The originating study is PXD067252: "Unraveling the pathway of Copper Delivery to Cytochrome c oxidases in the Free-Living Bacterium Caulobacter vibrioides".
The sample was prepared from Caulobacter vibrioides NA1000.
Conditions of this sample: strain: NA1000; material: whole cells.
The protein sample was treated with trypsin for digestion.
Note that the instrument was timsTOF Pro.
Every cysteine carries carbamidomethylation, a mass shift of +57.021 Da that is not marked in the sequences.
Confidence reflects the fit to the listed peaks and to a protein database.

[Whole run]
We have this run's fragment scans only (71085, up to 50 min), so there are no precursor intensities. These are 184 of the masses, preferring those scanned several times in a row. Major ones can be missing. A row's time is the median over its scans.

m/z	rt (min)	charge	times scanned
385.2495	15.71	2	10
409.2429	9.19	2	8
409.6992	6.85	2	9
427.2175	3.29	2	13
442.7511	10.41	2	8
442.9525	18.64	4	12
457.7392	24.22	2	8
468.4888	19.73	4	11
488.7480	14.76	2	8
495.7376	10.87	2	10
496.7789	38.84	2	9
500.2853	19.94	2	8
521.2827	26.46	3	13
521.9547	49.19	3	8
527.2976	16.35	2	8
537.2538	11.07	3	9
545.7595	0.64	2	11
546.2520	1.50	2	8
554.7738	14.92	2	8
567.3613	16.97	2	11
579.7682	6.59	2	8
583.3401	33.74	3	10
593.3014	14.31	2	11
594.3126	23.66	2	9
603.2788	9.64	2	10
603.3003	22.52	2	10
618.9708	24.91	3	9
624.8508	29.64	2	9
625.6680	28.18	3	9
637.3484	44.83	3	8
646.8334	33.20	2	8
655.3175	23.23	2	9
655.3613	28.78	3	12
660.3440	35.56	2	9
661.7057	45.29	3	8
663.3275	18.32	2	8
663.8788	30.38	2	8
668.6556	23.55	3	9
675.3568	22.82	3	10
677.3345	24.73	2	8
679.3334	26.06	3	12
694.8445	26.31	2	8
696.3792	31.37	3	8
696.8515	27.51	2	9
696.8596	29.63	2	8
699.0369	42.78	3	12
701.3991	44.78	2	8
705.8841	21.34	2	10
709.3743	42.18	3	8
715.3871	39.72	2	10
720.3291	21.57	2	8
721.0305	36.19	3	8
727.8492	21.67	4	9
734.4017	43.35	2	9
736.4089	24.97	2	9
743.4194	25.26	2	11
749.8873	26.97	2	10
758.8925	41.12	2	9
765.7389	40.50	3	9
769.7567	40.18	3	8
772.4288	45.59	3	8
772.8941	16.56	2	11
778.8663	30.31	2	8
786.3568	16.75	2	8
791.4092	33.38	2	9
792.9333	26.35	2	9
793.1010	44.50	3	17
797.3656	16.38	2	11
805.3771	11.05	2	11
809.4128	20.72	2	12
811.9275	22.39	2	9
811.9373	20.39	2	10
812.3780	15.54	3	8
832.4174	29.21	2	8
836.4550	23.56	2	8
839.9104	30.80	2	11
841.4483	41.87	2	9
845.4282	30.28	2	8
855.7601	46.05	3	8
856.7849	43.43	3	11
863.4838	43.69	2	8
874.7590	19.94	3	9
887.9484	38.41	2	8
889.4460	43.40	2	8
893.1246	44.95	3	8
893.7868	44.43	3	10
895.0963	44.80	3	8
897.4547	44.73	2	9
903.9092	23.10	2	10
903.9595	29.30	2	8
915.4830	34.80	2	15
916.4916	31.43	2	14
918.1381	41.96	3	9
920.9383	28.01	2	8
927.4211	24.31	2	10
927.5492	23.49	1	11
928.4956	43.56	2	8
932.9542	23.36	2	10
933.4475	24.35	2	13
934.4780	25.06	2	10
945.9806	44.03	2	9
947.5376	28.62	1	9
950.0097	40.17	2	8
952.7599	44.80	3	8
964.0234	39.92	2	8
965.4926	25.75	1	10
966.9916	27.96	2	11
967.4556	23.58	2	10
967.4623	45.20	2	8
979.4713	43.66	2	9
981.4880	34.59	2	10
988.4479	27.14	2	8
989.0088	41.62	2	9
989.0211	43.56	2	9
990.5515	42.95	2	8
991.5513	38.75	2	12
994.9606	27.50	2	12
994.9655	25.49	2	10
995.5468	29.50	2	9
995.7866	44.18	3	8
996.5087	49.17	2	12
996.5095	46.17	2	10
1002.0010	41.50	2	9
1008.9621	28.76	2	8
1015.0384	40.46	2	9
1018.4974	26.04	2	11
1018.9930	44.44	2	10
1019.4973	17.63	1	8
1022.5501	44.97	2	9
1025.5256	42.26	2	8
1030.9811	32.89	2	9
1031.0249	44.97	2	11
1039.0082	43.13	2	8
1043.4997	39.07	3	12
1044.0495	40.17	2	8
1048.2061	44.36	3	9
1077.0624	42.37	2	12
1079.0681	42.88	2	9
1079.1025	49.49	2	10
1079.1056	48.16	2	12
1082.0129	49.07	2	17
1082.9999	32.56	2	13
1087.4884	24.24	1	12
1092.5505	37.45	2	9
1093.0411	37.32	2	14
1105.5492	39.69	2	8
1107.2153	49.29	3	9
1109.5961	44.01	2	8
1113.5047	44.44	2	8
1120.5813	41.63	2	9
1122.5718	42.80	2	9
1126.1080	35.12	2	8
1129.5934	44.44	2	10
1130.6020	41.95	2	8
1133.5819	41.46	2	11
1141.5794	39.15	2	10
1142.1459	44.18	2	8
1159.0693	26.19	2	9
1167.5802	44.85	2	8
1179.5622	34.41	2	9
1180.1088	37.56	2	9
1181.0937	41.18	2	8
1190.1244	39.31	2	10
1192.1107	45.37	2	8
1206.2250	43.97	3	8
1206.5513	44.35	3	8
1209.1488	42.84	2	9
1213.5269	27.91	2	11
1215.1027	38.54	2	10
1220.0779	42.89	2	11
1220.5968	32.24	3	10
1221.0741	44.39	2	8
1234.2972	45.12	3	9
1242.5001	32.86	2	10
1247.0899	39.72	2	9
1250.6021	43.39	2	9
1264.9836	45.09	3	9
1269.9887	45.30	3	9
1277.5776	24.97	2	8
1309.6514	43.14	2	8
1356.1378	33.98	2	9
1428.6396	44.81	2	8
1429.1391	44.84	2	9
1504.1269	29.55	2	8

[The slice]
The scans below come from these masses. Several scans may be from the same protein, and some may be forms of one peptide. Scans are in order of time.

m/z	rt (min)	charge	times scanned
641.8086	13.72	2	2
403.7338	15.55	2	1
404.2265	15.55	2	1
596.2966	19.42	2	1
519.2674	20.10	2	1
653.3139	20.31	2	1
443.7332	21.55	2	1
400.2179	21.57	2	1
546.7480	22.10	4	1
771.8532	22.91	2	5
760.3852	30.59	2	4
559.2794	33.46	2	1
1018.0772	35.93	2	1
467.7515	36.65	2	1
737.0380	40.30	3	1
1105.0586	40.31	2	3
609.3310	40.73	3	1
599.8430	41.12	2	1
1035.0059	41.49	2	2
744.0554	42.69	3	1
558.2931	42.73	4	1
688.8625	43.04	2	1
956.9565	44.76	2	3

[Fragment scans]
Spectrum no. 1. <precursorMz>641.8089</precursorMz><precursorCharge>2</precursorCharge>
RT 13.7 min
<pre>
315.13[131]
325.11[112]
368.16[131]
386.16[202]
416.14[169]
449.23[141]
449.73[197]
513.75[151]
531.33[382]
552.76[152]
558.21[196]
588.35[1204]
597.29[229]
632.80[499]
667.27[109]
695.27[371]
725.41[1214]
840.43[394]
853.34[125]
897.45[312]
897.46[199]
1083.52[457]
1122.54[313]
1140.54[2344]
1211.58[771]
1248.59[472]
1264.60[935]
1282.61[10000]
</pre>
Peptide candidates: {"AAGGEGDHGTALAR": "99%"}
Marked peaks:
531.33 y5
588.35 y6 +G
725.41 y7 +H
840.43 y8 +D
897.45 y9 +G
449.23 y9²⁺
513.75 y10²⁺ +E
1083.52 y11 +G
1140.54 y12 +G
1211.58 y13 +A
386.16 b5
558.21 b7 +GD
695.27 b8 +H
853.34 b10 +GT
1122.54 y12-H2O
597.29 y13-H2O²⁺
368.16 b5-H2O
667.27 a8
632.80 parent-H2O²⁺
1282.61 parent
315.13 AGGE internal

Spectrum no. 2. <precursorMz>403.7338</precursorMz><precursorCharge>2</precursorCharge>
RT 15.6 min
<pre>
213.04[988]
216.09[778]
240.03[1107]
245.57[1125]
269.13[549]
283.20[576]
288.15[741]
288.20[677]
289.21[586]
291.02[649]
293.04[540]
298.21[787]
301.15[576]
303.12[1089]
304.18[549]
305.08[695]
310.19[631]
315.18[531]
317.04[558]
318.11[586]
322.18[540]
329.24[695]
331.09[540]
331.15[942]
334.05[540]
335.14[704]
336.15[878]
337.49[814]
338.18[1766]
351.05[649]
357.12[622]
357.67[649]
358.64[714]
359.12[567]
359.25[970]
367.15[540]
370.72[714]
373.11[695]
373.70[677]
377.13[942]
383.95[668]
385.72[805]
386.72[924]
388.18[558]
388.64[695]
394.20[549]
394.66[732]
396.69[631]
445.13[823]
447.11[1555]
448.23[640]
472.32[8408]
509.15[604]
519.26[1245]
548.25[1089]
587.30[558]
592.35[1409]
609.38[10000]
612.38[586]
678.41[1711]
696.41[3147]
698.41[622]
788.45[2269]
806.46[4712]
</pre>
Peptide candidates: {"QS[Dehydrated]HLAIR": "80%"}
Marked peaks:
288.20 y2 +IR
359.25 y3 +A
472.32 y4 +L
609.38 y5 +H
678.41 y6 +S[Dehydrated]
335.14 b3 +QS[Dehydrated]H
448.23 b4 +L
519.26 b5 +A
592.35 y5-NH3
318.11 b3-NH3
806.46 parent
298.21 LAI internal
322.18 HLA internal

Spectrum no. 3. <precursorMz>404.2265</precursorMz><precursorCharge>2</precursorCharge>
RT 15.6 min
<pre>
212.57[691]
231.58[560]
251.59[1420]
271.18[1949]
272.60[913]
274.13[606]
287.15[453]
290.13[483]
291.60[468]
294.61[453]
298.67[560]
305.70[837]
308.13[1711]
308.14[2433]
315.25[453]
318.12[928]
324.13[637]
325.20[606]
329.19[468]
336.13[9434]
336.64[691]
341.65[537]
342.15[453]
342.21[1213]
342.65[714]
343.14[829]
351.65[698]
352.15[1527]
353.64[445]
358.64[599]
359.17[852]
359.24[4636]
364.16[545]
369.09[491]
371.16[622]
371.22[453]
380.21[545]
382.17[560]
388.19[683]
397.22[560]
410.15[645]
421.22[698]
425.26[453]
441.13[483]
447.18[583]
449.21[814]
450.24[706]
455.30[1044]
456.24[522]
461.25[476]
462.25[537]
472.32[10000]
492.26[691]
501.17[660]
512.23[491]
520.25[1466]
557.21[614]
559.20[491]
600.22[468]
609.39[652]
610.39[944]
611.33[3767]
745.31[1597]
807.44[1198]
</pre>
Peptide candidates: {"[Gln->pyro-Glu]-QSHLAIR": "99%"}
Marked peaks:
359.24 y3 +AIR
472.32 y4 +L
609.39 y5 +H
336.13 b3 +[Gln->pyro-Glu]-QSH
449.21 b4 +L
520.25 b5 +A
271.18 y2-NH3
342.21 y3-NH3
455.30 y4-NH3
318.12 b3-H2O
308.14 a3
421.22 a4

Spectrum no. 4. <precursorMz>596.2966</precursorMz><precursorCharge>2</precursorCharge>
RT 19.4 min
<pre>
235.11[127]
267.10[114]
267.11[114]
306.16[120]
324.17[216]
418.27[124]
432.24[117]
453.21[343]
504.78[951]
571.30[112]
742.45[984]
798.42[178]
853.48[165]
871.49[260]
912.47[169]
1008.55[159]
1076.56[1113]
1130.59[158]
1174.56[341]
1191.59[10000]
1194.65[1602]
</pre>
Peptide candidates: {"DFNNLRQER": "60%"}
Marked peaks:
1076.56 y8
571.30 y4-NH3
798.42 y6-NH3
912.47 y7-NH3
235.11 a2
1191.59 parent

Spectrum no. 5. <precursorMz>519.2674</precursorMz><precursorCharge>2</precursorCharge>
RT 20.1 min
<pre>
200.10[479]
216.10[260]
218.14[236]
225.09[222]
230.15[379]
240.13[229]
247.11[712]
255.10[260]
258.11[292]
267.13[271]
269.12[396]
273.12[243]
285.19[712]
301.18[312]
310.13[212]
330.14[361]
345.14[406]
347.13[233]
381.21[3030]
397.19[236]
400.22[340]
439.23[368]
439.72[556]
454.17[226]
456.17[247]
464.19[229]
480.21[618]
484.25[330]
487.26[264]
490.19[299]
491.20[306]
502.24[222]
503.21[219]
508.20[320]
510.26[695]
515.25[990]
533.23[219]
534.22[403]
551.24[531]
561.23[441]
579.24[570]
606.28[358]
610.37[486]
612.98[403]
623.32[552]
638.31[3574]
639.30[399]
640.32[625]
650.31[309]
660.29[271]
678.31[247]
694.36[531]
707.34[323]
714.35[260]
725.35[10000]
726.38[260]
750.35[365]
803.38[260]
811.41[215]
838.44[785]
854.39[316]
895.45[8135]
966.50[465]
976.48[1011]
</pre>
Peptide candidates: {"AAGLSGAEYAK": "99%"}
Marked peaks:
381.21 y3 +YAK
510.26 y4 +E
638.31 y6 +GA
725.35 y7 +S
838.44 y8 +L
895.45 y9 +G
966.50 y10 +A
400.22 b5
707.34 y7-H2O
439.72 y9-NH3²⁺
439.23 b6-H2O
639.30 b8-H2O

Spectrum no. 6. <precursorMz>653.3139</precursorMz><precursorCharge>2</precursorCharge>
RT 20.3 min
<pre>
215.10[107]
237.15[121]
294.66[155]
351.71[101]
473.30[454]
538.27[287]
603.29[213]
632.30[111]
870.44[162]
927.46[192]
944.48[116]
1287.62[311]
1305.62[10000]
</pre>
Peptide candidates: {"TEMGGELDAARR": "90%"}
Marked peaks:
473.30 y4
944.48 y9
538.27 y10²⁺ +M
870.44 y8-NH3
927.46 y9-NH3
1305.62 parent

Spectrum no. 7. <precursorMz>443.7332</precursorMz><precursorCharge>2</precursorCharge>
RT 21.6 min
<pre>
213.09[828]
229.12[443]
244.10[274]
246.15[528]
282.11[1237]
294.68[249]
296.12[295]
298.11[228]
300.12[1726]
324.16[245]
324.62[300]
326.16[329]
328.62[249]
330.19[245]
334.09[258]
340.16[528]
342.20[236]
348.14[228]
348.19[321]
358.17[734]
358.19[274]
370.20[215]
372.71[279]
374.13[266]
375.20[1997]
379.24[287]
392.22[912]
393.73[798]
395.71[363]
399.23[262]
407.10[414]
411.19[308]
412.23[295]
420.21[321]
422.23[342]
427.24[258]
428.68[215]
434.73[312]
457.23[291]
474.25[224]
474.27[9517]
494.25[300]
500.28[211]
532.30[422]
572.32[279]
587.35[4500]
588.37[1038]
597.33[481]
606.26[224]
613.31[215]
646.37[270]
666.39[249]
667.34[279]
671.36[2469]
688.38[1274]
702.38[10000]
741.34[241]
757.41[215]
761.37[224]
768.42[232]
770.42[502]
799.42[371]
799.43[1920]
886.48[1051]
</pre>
Peptide candidates: {"SPDIVEAR": "99%"}
Marked peaks:
246.15 y2 +AR
375.20 y3 +E
474.27 y4 +V
587.35 y5 +I
702.38 y6 +D
799.43 y7 +P
300.12 b3 +SPD
358.17 y3-NH3
282.11 b3-H2O
494.25 b5-H2O
434.73 parent-H2O²⁺
213.09 PD internal
457.23 DIVE internal

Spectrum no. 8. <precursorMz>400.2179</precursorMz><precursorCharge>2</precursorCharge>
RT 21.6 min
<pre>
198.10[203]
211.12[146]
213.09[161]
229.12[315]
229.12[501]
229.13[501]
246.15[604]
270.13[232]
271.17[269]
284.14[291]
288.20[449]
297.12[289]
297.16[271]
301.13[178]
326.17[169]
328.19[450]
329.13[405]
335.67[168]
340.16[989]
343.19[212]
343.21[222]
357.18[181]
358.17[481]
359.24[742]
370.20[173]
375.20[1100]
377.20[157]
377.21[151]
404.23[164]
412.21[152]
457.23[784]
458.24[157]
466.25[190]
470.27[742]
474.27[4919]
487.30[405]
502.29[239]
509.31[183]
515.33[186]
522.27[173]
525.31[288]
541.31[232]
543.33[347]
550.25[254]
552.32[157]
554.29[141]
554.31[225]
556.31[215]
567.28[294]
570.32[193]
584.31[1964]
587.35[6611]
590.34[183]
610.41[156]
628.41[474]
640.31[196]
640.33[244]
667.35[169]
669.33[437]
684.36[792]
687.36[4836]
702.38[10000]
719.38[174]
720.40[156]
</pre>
Relative to scan 7, the neutral mass is about 87.03 Da lighter. The peaks in common include that scan's y2, y3, y4, y5 and y6. Shifted by that mass: that scan's b3 to 213.09 (b2 here).
Peptide candidates: {"PDIVEAR": "80%", "PDLVEAR": "15%"}
I/L variants: identical fragment masses.
Marked peaks (best match):
246.15 y2 +AR
375.20 y3 +E
474.27 y4 +V
587.35 y5 +I
702.38 y6 +D
213.09 b2 +PD
326.17 b3 +I
554.29 b5 +VE
229.13 y2-NH3
357.18 y3-H2O
358.17 y3-NH3
229.12 y4-NH3²⁺
570.32 y5-NH3
684.36 y6-H2O
328.19 DIV internal
457.23 DIVE internal

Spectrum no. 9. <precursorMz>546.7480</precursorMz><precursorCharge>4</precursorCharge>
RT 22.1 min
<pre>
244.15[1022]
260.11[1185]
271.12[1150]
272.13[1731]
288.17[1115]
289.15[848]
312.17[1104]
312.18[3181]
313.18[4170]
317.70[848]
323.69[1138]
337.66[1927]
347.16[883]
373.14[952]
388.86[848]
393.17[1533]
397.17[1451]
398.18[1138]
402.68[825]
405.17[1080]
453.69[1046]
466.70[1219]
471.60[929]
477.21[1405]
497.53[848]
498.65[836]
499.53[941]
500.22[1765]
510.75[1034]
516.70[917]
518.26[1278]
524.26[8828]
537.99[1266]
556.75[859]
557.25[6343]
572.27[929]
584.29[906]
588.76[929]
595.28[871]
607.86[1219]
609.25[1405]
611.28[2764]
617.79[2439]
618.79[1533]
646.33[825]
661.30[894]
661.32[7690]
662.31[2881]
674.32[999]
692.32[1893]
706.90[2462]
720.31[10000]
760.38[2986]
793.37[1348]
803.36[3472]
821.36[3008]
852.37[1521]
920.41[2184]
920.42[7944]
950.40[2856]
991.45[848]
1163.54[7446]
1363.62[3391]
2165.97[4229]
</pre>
Peptide candidates: {"MRPDGYTEASGVCVHPDHR": "99%"}
Marked peaks:
312.18 y2 +HR
524.26 y4 +PD
661.32 y5 +H
760.38 y6 +V
920.42 y7 +C
1163.54 y10 +SGV
617.79 y11²⁺ +A
1363.62 y12 +E
500.22 b4
557.25 b5 +G
720.31 b6 +Y
821.36 b7 +T
950.40 b8 +E
271.12 b2-NH3
803.36 b7-H2O
466.70 b8-H2O²⁺
692.32 a6
793.37 a7
260.11 VC internal
397.17 CVH internal

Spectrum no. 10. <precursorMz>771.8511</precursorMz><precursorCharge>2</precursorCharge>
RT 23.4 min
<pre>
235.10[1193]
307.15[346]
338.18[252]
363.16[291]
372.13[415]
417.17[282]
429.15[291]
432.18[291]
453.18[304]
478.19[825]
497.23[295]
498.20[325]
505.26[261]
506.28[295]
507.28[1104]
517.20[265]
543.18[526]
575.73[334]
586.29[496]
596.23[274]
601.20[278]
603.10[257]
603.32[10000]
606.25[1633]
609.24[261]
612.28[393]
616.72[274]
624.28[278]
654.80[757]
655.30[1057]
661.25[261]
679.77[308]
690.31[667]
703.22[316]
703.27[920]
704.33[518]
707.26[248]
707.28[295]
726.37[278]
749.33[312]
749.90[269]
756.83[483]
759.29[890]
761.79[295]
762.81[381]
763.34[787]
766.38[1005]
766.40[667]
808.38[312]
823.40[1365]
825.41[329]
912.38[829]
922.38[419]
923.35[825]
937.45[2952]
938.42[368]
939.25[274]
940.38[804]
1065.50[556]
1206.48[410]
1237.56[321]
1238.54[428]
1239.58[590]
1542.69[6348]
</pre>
Peptide candidates: {"YAAGDQNGYPPAYR": "99%"}
Marked peaks:
338.18 y2 +YR
603.32 y5 +PPA
766.40 y6 +Y
823.40 y7 +G
937.45 y8 +N
1065.50 y9 +Q
1237.56 y11 +GD
654.80 y12²⁺ +A
690.31 y13²⁺ +A
235.10 b2 +YA
363.16 b4 +AG
478.19 b5 +D
606.25 b6 +Q
940.38 b9 +NGY
586.29 y5-NH3
703.27 b7-NH3
759.29 b8-H2O
922.38 b9-H2O
923.35 b9-NH3
912.38 a9
763.34 parent-NH3²⁺
1542.69 parent
655.30 y12²⁺ isotope

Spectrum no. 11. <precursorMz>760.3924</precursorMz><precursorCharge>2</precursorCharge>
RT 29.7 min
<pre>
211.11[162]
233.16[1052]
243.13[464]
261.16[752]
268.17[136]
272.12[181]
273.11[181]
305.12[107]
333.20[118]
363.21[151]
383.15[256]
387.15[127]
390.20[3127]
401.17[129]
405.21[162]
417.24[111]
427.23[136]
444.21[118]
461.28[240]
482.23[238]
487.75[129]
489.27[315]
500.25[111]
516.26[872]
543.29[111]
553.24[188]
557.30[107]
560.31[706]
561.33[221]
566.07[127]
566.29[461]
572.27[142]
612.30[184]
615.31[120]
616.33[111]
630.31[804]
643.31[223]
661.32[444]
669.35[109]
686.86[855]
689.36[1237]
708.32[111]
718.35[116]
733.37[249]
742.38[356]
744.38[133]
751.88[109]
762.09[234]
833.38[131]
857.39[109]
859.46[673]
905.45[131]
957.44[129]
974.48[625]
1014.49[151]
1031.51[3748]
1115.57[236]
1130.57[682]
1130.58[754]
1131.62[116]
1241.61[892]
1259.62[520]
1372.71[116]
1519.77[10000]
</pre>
Peptide candidates: {"FLEVGDVAEQEKR": "99%"}
Marked peaks:
560.31 y4
689.36 y5 +E
859.46 y7 +VA
974.48 y8 +D
487.75 y8²⁺
1031.51 y9 +G
516.26 y9²⁺
1130.58 y10 +V
1259.62 y11 +E
630.31 y11²⁺
1372.71 y12 +L
686.86 y12²⁺
261.16 b2 +FL
390.20 b3 +E
489.27 b4 +V
661.32 b6 +GD
543.29 y4-NH3
1014.49 y9-NH3
1241.61 y11-H2O
643.31 b6-H2O
742.38 b7-H2O
233.16 a2
751.88 parent-NH3²⁺
1519.77 parent
243.13 LE internal
272.12 VGD internal
387.15 EQE internal
401.17 EVGD internal

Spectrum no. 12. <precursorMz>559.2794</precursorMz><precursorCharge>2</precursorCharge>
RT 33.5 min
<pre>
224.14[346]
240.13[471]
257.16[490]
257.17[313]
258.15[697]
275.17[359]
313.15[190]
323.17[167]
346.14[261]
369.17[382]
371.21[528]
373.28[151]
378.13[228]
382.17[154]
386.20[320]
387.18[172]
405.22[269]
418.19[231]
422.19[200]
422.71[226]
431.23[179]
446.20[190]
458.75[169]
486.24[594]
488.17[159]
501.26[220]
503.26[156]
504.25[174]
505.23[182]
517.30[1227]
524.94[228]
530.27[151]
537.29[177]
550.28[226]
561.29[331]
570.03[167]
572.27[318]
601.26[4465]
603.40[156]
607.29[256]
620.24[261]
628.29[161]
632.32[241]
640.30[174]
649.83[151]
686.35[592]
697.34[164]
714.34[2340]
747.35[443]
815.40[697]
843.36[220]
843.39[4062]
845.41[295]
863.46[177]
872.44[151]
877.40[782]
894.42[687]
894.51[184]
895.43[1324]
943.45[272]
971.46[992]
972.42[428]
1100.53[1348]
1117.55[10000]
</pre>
Peptide candidates: unassigned

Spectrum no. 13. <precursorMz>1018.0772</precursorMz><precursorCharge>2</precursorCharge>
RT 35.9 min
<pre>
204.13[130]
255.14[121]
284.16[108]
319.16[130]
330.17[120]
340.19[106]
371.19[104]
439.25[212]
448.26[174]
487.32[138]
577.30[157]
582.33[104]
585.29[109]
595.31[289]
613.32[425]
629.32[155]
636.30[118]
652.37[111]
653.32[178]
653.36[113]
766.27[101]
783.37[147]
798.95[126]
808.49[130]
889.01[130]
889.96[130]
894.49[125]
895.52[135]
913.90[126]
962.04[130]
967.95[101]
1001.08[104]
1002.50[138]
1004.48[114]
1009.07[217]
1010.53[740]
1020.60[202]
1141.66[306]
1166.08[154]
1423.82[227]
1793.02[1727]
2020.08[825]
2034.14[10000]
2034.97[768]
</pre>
Peptide candidates: {"LEPVSSPAIPNGTLVIKDGK": "90%"}
Marked peaks:
204.13 y2 +GK
319.16 y3 +D
1141.66 y11
798.95 y16²⁺
1793.02 y18 +PV
340.19 b3 +LEP
439.25 b4 +V
613.32 b6 +SS
894.49 b9 +PAI
595.31 b6-H2O
1009.07 parent-H2O²⁺

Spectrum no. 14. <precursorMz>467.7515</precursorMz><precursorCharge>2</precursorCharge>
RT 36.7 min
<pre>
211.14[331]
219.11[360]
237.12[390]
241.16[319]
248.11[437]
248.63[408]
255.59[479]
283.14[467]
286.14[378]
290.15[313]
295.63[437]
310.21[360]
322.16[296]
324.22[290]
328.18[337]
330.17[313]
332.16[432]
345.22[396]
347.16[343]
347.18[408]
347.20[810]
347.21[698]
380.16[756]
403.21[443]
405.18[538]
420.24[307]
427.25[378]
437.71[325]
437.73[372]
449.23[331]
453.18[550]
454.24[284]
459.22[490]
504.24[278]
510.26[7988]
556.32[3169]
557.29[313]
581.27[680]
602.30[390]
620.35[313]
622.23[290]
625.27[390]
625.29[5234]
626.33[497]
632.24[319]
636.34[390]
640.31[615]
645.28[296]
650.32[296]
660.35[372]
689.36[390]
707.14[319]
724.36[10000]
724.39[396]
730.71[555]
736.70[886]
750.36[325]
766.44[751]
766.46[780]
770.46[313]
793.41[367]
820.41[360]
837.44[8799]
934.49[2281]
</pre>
Peptide candidates: {"PLVDYTAR": "99%"}
Marked peaks:
347.20 y3 +TAR
510.26 y4 +Y
625.29 y5 +D
724.36 y6 +V
837.44 y7 +L
211.14 b2 +PL
310.21 b3 +V
689.36 b6 +DYT
330.17 y3-NH3
820.41 y7-NH3
934.49 parent

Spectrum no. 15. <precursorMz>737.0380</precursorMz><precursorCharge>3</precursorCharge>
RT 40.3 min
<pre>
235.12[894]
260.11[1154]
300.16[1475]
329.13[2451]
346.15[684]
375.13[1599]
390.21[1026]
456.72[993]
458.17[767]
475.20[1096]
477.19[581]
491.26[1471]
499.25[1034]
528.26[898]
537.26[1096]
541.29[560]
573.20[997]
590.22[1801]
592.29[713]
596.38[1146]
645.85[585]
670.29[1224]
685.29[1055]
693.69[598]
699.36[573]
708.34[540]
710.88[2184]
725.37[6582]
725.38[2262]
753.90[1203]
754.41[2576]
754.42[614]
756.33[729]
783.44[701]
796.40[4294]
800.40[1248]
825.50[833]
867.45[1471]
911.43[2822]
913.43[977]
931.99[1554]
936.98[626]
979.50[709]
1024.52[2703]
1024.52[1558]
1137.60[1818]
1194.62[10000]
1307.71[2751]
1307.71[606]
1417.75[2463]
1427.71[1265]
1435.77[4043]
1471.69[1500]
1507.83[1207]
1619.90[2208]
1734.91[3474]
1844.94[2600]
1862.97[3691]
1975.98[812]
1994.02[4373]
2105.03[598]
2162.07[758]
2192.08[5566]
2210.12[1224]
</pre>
Peptide candidates: {"NTMQDLAQLGLLDAPHTSAGR": "99%"}
Marked peaks:
390.21 y4
491.26 y5 +T
725.37 y7 +PH
796.40 y8 +A
911.43 y9 +D
1024.52 y10 +L
1137.60 y11 +L
1194.62 y12 +G
1307.71 y13 +L
1435.77 y14 +Q
753.90 y15²⁺ +A
1619.90 y16 +L
1734.91 y17 +D
1862.97 y18 +Q
931.99 y18²⁺
1994.02 y19 +M
475.20 b4
590.22 b5 +D
708.34 y7-NH3
645.85 y13-NH3²⁺
1417.75 y14-H2O
1844.94 y18-H2O
329.13 b3-H2O
458.17 b4-NH3
573.20 b5-NH3
756.33 b7-H2O
235.12 PH internal
260.11 MQ internal
300.16 DLA internal
375.13 MQD internal

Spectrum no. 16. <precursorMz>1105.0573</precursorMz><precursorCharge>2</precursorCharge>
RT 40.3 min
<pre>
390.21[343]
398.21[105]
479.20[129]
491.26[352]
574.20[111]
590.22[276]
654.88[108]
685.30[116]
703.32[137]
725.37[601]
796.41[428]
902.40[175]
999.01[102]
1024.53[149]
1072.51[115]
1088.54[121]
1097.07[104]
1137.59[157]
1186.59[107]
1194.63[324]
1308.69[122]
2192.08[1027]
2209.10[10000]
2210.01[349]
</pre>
Same neutral mass as scan 15, in a different charge state and at about the same time. Recurring here: that scan's b5, y4, y5, y7, y8, y10, y11 and y12.
Peptide candidates: {"NTMQDLAQLGLLDAPHTSAGR": "99%"}
Marked peaks:
390.21 y4
491.26 y5 +T
725.37 y7 +PH
796.41 y8 +A
1024.53 y10 +LD
1137.59 y11 +L
1194.63 y12 +G
590.22 b5
703.32 b6 +L
902.40 b8 +AQ
1072.51 b10 +LG
685.30 b6-H2O
2209.10 parent

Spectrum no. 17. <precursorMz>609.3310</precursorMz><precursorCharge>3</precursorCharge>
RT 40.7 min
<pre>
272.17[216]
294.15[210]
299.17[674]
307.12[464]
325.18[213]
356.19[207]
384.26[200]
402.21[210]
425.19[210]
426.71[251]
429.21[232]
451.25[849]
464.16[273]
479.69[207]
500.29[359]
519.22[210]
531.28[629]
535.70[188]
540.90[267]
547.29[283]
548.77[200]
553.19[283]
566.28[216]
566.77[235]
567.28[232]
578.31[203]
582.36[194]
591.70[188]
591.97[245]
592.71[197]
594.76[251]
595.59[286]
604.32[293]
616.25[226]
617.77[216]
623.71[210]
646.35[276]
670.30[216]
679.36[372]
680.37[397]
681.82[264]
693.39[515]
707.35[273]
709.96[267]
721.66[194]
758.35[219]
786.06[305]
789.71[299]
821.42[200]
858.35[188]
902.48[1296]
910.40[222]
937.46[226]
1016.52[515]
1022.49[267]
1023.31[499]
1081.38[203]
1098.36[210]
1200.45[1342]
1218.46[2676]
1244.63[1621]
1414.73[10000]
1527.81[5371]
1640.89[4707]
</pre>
Peptide candidates: {"GQLIGLLDDVRDAEGVR": "99%"}
Marked peaks:
531.28 y5
451.25 y8²⁺ +VRD
1016.52 y9 +D
566.28 y10²⁺ +D
1244.63 y11 +L
679.36 y12²⁺ +L
1414.73 y13 +G
1527.81 y14 +I
1640.89 y15 +L
299.17 b3 +GQL
582.36 b6 +IGL

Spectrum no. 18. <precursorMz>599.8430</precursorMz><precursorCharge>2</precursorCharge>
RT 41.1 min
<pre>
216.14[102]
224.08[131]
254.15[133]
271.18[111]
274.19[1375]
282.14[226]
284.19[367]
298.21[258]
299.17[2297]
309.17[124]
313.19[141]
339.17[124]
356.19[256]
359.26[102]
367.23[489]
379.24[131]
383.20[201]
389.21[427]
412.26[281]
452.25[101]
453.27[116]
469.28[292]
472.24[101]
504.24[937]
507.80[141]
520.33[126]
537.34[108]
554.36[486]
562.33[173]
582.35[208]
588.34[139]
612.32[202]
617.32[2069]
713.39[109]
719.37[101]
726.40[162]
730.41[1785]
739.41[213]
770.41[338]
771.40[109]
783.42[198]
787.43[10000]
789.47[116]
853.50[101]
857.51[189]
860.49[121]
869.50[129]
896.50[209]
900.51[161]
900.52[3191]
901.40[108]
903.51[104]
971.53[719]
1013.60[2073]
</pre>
Compared with scan 17, the neutral mass is about 627.30 Da lighter. The peaks in common include that scan's b3 and b6. Shifted by that mass: scan 17's y9 to 389.21 (y3 here), y11 to 617.32 (y5 here), y13 to 787.43 (y7 here), y14 to 900.52 (y8 here), y15 to 1013.60 (y9 here).
Peptide candidates: {"GQLIGLLDDVR": "99%"}
Marked peaks:
274.19 y2 +VR
389.21 y3 +D
504.24 y4 +D
617.32 y5 +L
309.17 y5²⁺
730.41 y6 +L
787.43 y7 +G
900.52 y8 +I
1013.60 y9 +L
299.17 b3 +GQL
412.26 b4 +I
469.28 b5 +G
582.35 b6 +L
770.41 y7-NH3
562.33 y10-H2O²⁺
282.14 b3-NH3
452.25 b5-NH3
271.18 a3
554.36 a6
284.19 LIG internal

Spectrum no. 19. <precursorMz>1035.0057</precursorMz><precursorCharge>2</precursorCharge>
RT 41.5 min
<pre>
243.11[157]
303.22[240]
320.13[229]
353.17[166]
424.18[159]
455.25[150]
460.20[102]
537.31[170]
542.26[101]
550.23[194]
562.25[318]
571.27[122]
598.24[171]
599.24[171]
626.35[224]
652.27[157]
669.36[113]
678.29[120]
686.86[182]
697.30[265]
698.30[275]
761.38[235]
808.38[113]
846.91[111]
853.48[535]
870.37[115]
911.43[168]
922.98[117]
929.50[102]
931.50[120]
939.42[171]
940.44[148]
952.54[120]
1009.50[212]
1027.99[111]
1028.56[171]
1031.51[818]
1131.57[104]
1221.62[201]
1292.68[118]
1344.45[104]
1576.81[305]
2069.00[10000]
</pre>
Against scan 11, this peptide measures about 549.23 Da heavier. Shared peaks include scan 11's y9 and y12²⁺. Shifted by that mass: that scan's b3 to 939.42 (b8 here).
Peptide candidates: {"MFVDGFLEVGDVAEQEKR": "90%"}
Marked peaks:
303.22 y2 +KR
1031.51 y9
686.86 y12²⁺ +LEV
1576.81 y14 +GF
550.23 b5
697.30 b6 +F
939.42 b8 +LE
911.43 a8
2069.00 parent

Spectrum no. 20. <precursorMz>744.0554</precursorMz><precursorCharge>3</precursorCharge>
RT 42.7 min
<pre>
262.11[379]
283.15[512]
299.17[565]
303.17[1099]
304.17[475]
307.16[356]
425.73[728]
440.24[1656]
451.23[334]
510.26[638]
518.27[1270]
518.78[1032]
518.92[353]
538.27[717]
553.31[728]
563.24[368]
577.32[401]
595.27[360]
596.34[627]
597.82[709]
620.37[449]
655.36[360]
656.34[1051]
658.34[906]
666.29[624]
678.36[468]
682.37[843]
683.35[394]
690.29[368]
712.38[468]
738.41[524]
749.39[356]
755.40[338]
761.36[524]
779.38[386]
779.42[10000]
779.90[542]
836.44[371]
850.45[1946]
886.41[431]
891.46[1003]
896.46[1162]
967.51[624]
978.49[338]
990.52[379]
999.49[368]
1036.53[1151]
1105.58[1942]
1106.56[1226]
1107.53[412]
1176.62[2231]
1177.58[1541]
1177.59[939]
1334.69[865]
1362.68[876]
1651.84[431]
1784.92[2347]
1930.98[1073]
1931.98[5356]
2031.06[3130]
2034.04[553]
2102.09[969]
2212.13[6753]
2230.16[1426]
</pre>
Peptide candidates: {"QAVFNILEHAAWAPELHGAR": "99%"}
Marked peaks:
303.17 y3 +GAR
440.24 y4 +H
553.31 y5 +L
682.37 y6 +E
779.42 y7 +P
850.45 y8 +A
425.73 y8²⁺
1036.53 y9 +W
518.78 y9²⁺
658.34 y12²⁺ +HAA
1784.92 y16
1931.98 y17 +F
2031.06 y18 +V
2102.09 y19 +A
299.17 b3 +QAV
597.82 b11²⁺
510.26 y9-NH3²⁺
655.36 b6-H2O
656.34 b6-NH3
518.27 b9-NH3²⁺
1105.58 b10-H2O
1106.56 b10-NH3
1176.62 b11-H2O
1177.59 b11-NH3
1362.68 b12-H2O
2230.16 parent
451.23 LEHA internal

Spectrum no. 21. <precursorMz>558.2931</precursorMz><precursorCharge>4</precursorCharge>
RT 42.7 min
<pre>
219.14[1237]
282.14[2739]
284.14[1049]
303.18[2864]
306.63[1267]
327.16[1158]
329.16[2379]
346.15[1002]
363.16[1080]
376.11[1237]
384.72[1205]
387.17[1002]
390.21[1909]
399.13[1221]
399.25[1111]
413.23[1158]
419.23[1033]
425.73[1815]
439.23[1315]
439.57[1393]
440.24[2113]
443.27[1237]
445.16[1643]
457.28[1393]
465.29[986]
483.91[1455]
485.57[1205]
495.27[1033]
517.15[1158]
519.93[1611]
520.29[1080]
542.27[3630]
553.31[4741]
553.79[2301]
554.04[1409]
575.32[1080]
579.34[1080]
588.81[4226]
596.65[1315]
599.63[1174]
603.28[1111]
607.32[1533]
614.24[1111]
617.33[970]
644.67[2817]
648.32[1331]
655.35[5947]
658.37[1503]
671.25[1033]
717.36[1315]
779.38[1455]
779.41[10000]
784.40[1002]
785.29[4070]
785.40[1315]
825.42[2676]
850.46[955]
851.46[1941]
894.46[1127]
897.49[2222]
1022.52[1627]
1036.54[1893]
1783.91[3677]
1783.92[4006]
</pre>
Same neutral mass as scan 20, at another charge and at about the same time. Recurring here: scan 20's y3, y4, y5, y7, y8, y8²⁺ and y9.
Peptide candidates: {"QAVFNILEHAAWAPELHGAR": "90%"}
Marked peaks:
303.18 y3 +GAR
440.24 y4 +H
553.31 y5 +L
779.41 y7 +PE
390.21 y7²⁺
850.46 y8 +A
425.73 y8²⁺
1036.54 y9 +W
439.23 y12³⁺ +HAA
519.93 y14³⁺ +LE
644.67 y17³⁺ +FNI
282.14 b3-NH3
542.27 b5-H2O
655.35 b6-H2O
897.49 b8-H2O
588.81 b11-H2O²⁺
717.36 b13-H2O²⁺
553.79 parent-H2O⁴⁺
554.04 parent-NH3⁴⁺
439.57 y12³⁺ isotope

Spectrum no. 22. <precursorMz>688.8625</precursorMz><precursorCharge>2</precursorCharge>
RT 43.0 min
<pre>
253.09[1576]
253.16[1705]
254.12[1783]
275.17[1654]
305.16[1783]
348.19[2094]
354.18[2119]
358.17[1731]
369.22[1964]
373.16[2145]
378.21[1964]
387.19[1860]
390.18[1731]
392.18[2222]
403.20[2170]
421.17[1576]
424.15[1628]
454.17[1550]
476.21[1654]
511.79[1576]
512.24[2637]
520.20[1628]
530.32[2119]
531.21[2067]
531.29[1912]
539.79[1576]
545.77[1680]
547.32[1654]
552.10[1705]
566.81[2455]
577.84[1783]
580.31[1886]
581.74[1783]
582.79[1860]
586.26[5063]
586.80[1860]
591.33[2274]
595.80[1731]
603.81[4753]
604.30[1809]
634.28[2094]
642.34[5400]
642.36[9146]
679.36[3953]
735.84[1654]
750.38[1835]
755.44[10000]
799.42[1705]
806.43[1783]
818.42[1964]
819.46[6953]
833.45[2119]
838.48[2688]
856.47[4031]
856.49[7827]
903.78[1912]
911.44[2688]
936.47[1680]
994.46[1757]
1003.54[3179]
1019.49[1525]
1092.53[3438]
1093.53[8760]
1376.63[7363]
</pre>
Peptide candidates: {"ELMFTILRPGEA": "90%"}
Marked peaks:
373.16 y4
642.36 y6 +LR
755.44 y7 +I
856.49 y8 +T
1003.54 y9 +F
512.24 y5-NH3
369.22 y7-H2O²⁺
838.48 y8-H2O

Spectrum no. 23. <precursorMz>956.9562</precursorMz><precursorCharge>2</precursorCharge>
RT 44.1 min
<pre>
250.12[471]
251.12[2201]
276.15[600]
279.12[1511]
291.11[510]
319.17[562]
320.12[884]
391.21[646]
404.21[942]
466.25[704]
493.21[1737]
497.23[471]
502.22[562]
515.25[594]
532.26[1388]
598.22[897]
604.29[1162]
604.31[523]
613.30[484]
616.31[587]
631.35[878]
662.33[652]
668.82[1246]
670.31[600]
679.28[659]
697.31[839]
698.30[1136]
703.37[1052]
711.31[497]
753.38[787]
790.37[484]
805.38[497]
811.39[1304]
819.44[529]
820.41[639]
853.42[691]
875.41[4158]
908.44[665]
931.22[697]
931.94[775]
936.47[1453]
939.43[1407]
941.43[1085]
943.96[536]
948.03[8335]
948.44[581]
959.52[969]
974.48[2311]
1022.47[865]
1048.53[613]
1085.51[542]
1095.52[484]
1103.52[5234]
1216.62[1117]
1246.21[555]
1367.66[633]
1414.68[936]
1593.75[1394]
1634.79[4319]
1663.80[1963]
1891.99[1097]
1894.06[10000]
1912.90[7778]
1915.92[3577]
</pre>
Peptide candidates: {"MFVDGFLEVGDVAEQEK": "99%"}
Marked peaks:
276.15 y2 +EK
404.21 y3 +Q
604.29 y5 +AE
703.37 y6 +V
875.41 y8 +GD
974.48 y9 +V
1103.52 y10 +E
1216.62 y11 +L
1634.79 y15
279.12 b2 +MF
493.21 b4 +VD
939.43 b8
1095.52 b10 +VG
515.25 y4-H2O
1085.51 y10-H2O
251.12 a2
948.44 parent-NH3²⁺
1912.90 parent
320.12 DGF internal

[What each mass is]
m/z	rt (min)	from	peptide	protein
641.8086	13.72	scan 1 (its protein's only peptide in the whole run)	AAGGEGDHGTALAR	Conserved membrane spanning protein (A0A0H3CE02) (rests on one peptide)
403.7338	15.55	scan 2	QS[Dehydrated]HLAIR (uncertain)	Acetyltransferase (A0A0H3CCY3), if the peptide is right
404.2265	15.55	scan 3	[Gln->pyro-Glu]-QSHLAIR	Acetyltransferase (A0A0H3CCY3)
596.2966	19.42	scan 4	DFNNLRQER (uncertain)	Imidazolonepropionase related amidohydrolase (A0A0H3C8U8), if the peptide is right
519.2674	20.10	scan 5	AAGLSGAEYAK	DUF4199 domain-containing protein (A0A0H3C5P5)
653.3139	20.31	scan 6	TEMGGELDAARR	hrcA
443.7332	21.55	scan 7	SPDIVEAR	Imidazolonepropionase related amidohydrolase (A0A0H3C8U8)
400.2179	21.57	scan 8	PDIVEAR (I or L uncertain)	Imidazolonepropionase related amidohydrolase (A0A0H3C8U8)
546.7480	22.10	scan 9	MRPDGYTEASGVCVHPDHR	Acetyltransferase (A0A0H3CCY3)
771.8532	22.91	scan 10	YAAGDQNGYPPAYR	Imidazolonepropionase related amidohydrolase (A0A0H3C8U8)
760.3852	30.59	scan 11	FLEVGDVAEQEKR	hrcA
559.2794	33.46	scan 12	unlabelled	-
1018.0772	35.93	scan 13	LEPVSSPAIPNGTLVIKDGK	Imidazolonepropionase related amidohydrolase (A0A0H3C8U8)
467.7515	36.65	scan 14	PLVDYTAR	hrcA
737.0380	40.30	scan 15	NTMQDLAQLGLLDAPHTSAGR	hrcA
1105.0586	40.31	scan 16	NTMQDLAQLGLLDAPHTSAGR	hrcA
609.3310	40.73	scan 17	GQLIGLLDDVRDAEGVR	hrcA
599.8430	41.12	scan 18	GQLIGLLDDVR	hrcA
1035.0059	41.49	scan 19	MFVDGFLEVGDVAEQEKR	hrcA
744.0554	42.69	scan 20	QAVFNILEHAAWAPELHGAR	Methyltransferase (A0A0H3C429)
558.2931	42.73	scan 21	QAVFNILEHAAWAPELHGAR	Methyltransferase (A0A0H3C429)
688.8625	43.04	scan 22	ELMFTILRPGEA	Acetyltransferase (A0A0H3CCY3)
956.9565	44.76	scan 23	MFVDGFLEVGDVAEQEK	hrcA

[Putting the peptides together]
- Scans 3, 9 and 22: 3 peptides of Acetyltransferase (CCNA_02731, A0A0H3CCY3). These scans cover residues 18-24, 152-170 and 218-229 of its 229 residues. Scan 2 may belong here too.
- Scans 6, 11, 14, 15, 16, 17, 18, 19 and 23: 8 peptides of Heat-inducible transcription repressor HrcA (hrcA, B8GXP3). These scans cover residues 59-79, 88-105, 209-220, 279-295 and 343-350 of its 358 residues.
- Scans 7, 8, 10 and 13: 4 peptides of Imidazolonepropionase related amidohydrolase (CCNA_02051, A0A0H3C8U8). These scans cover residues 30-49, 183-190 and 437-450 of its 450 residues. Scan 4 may belong here too.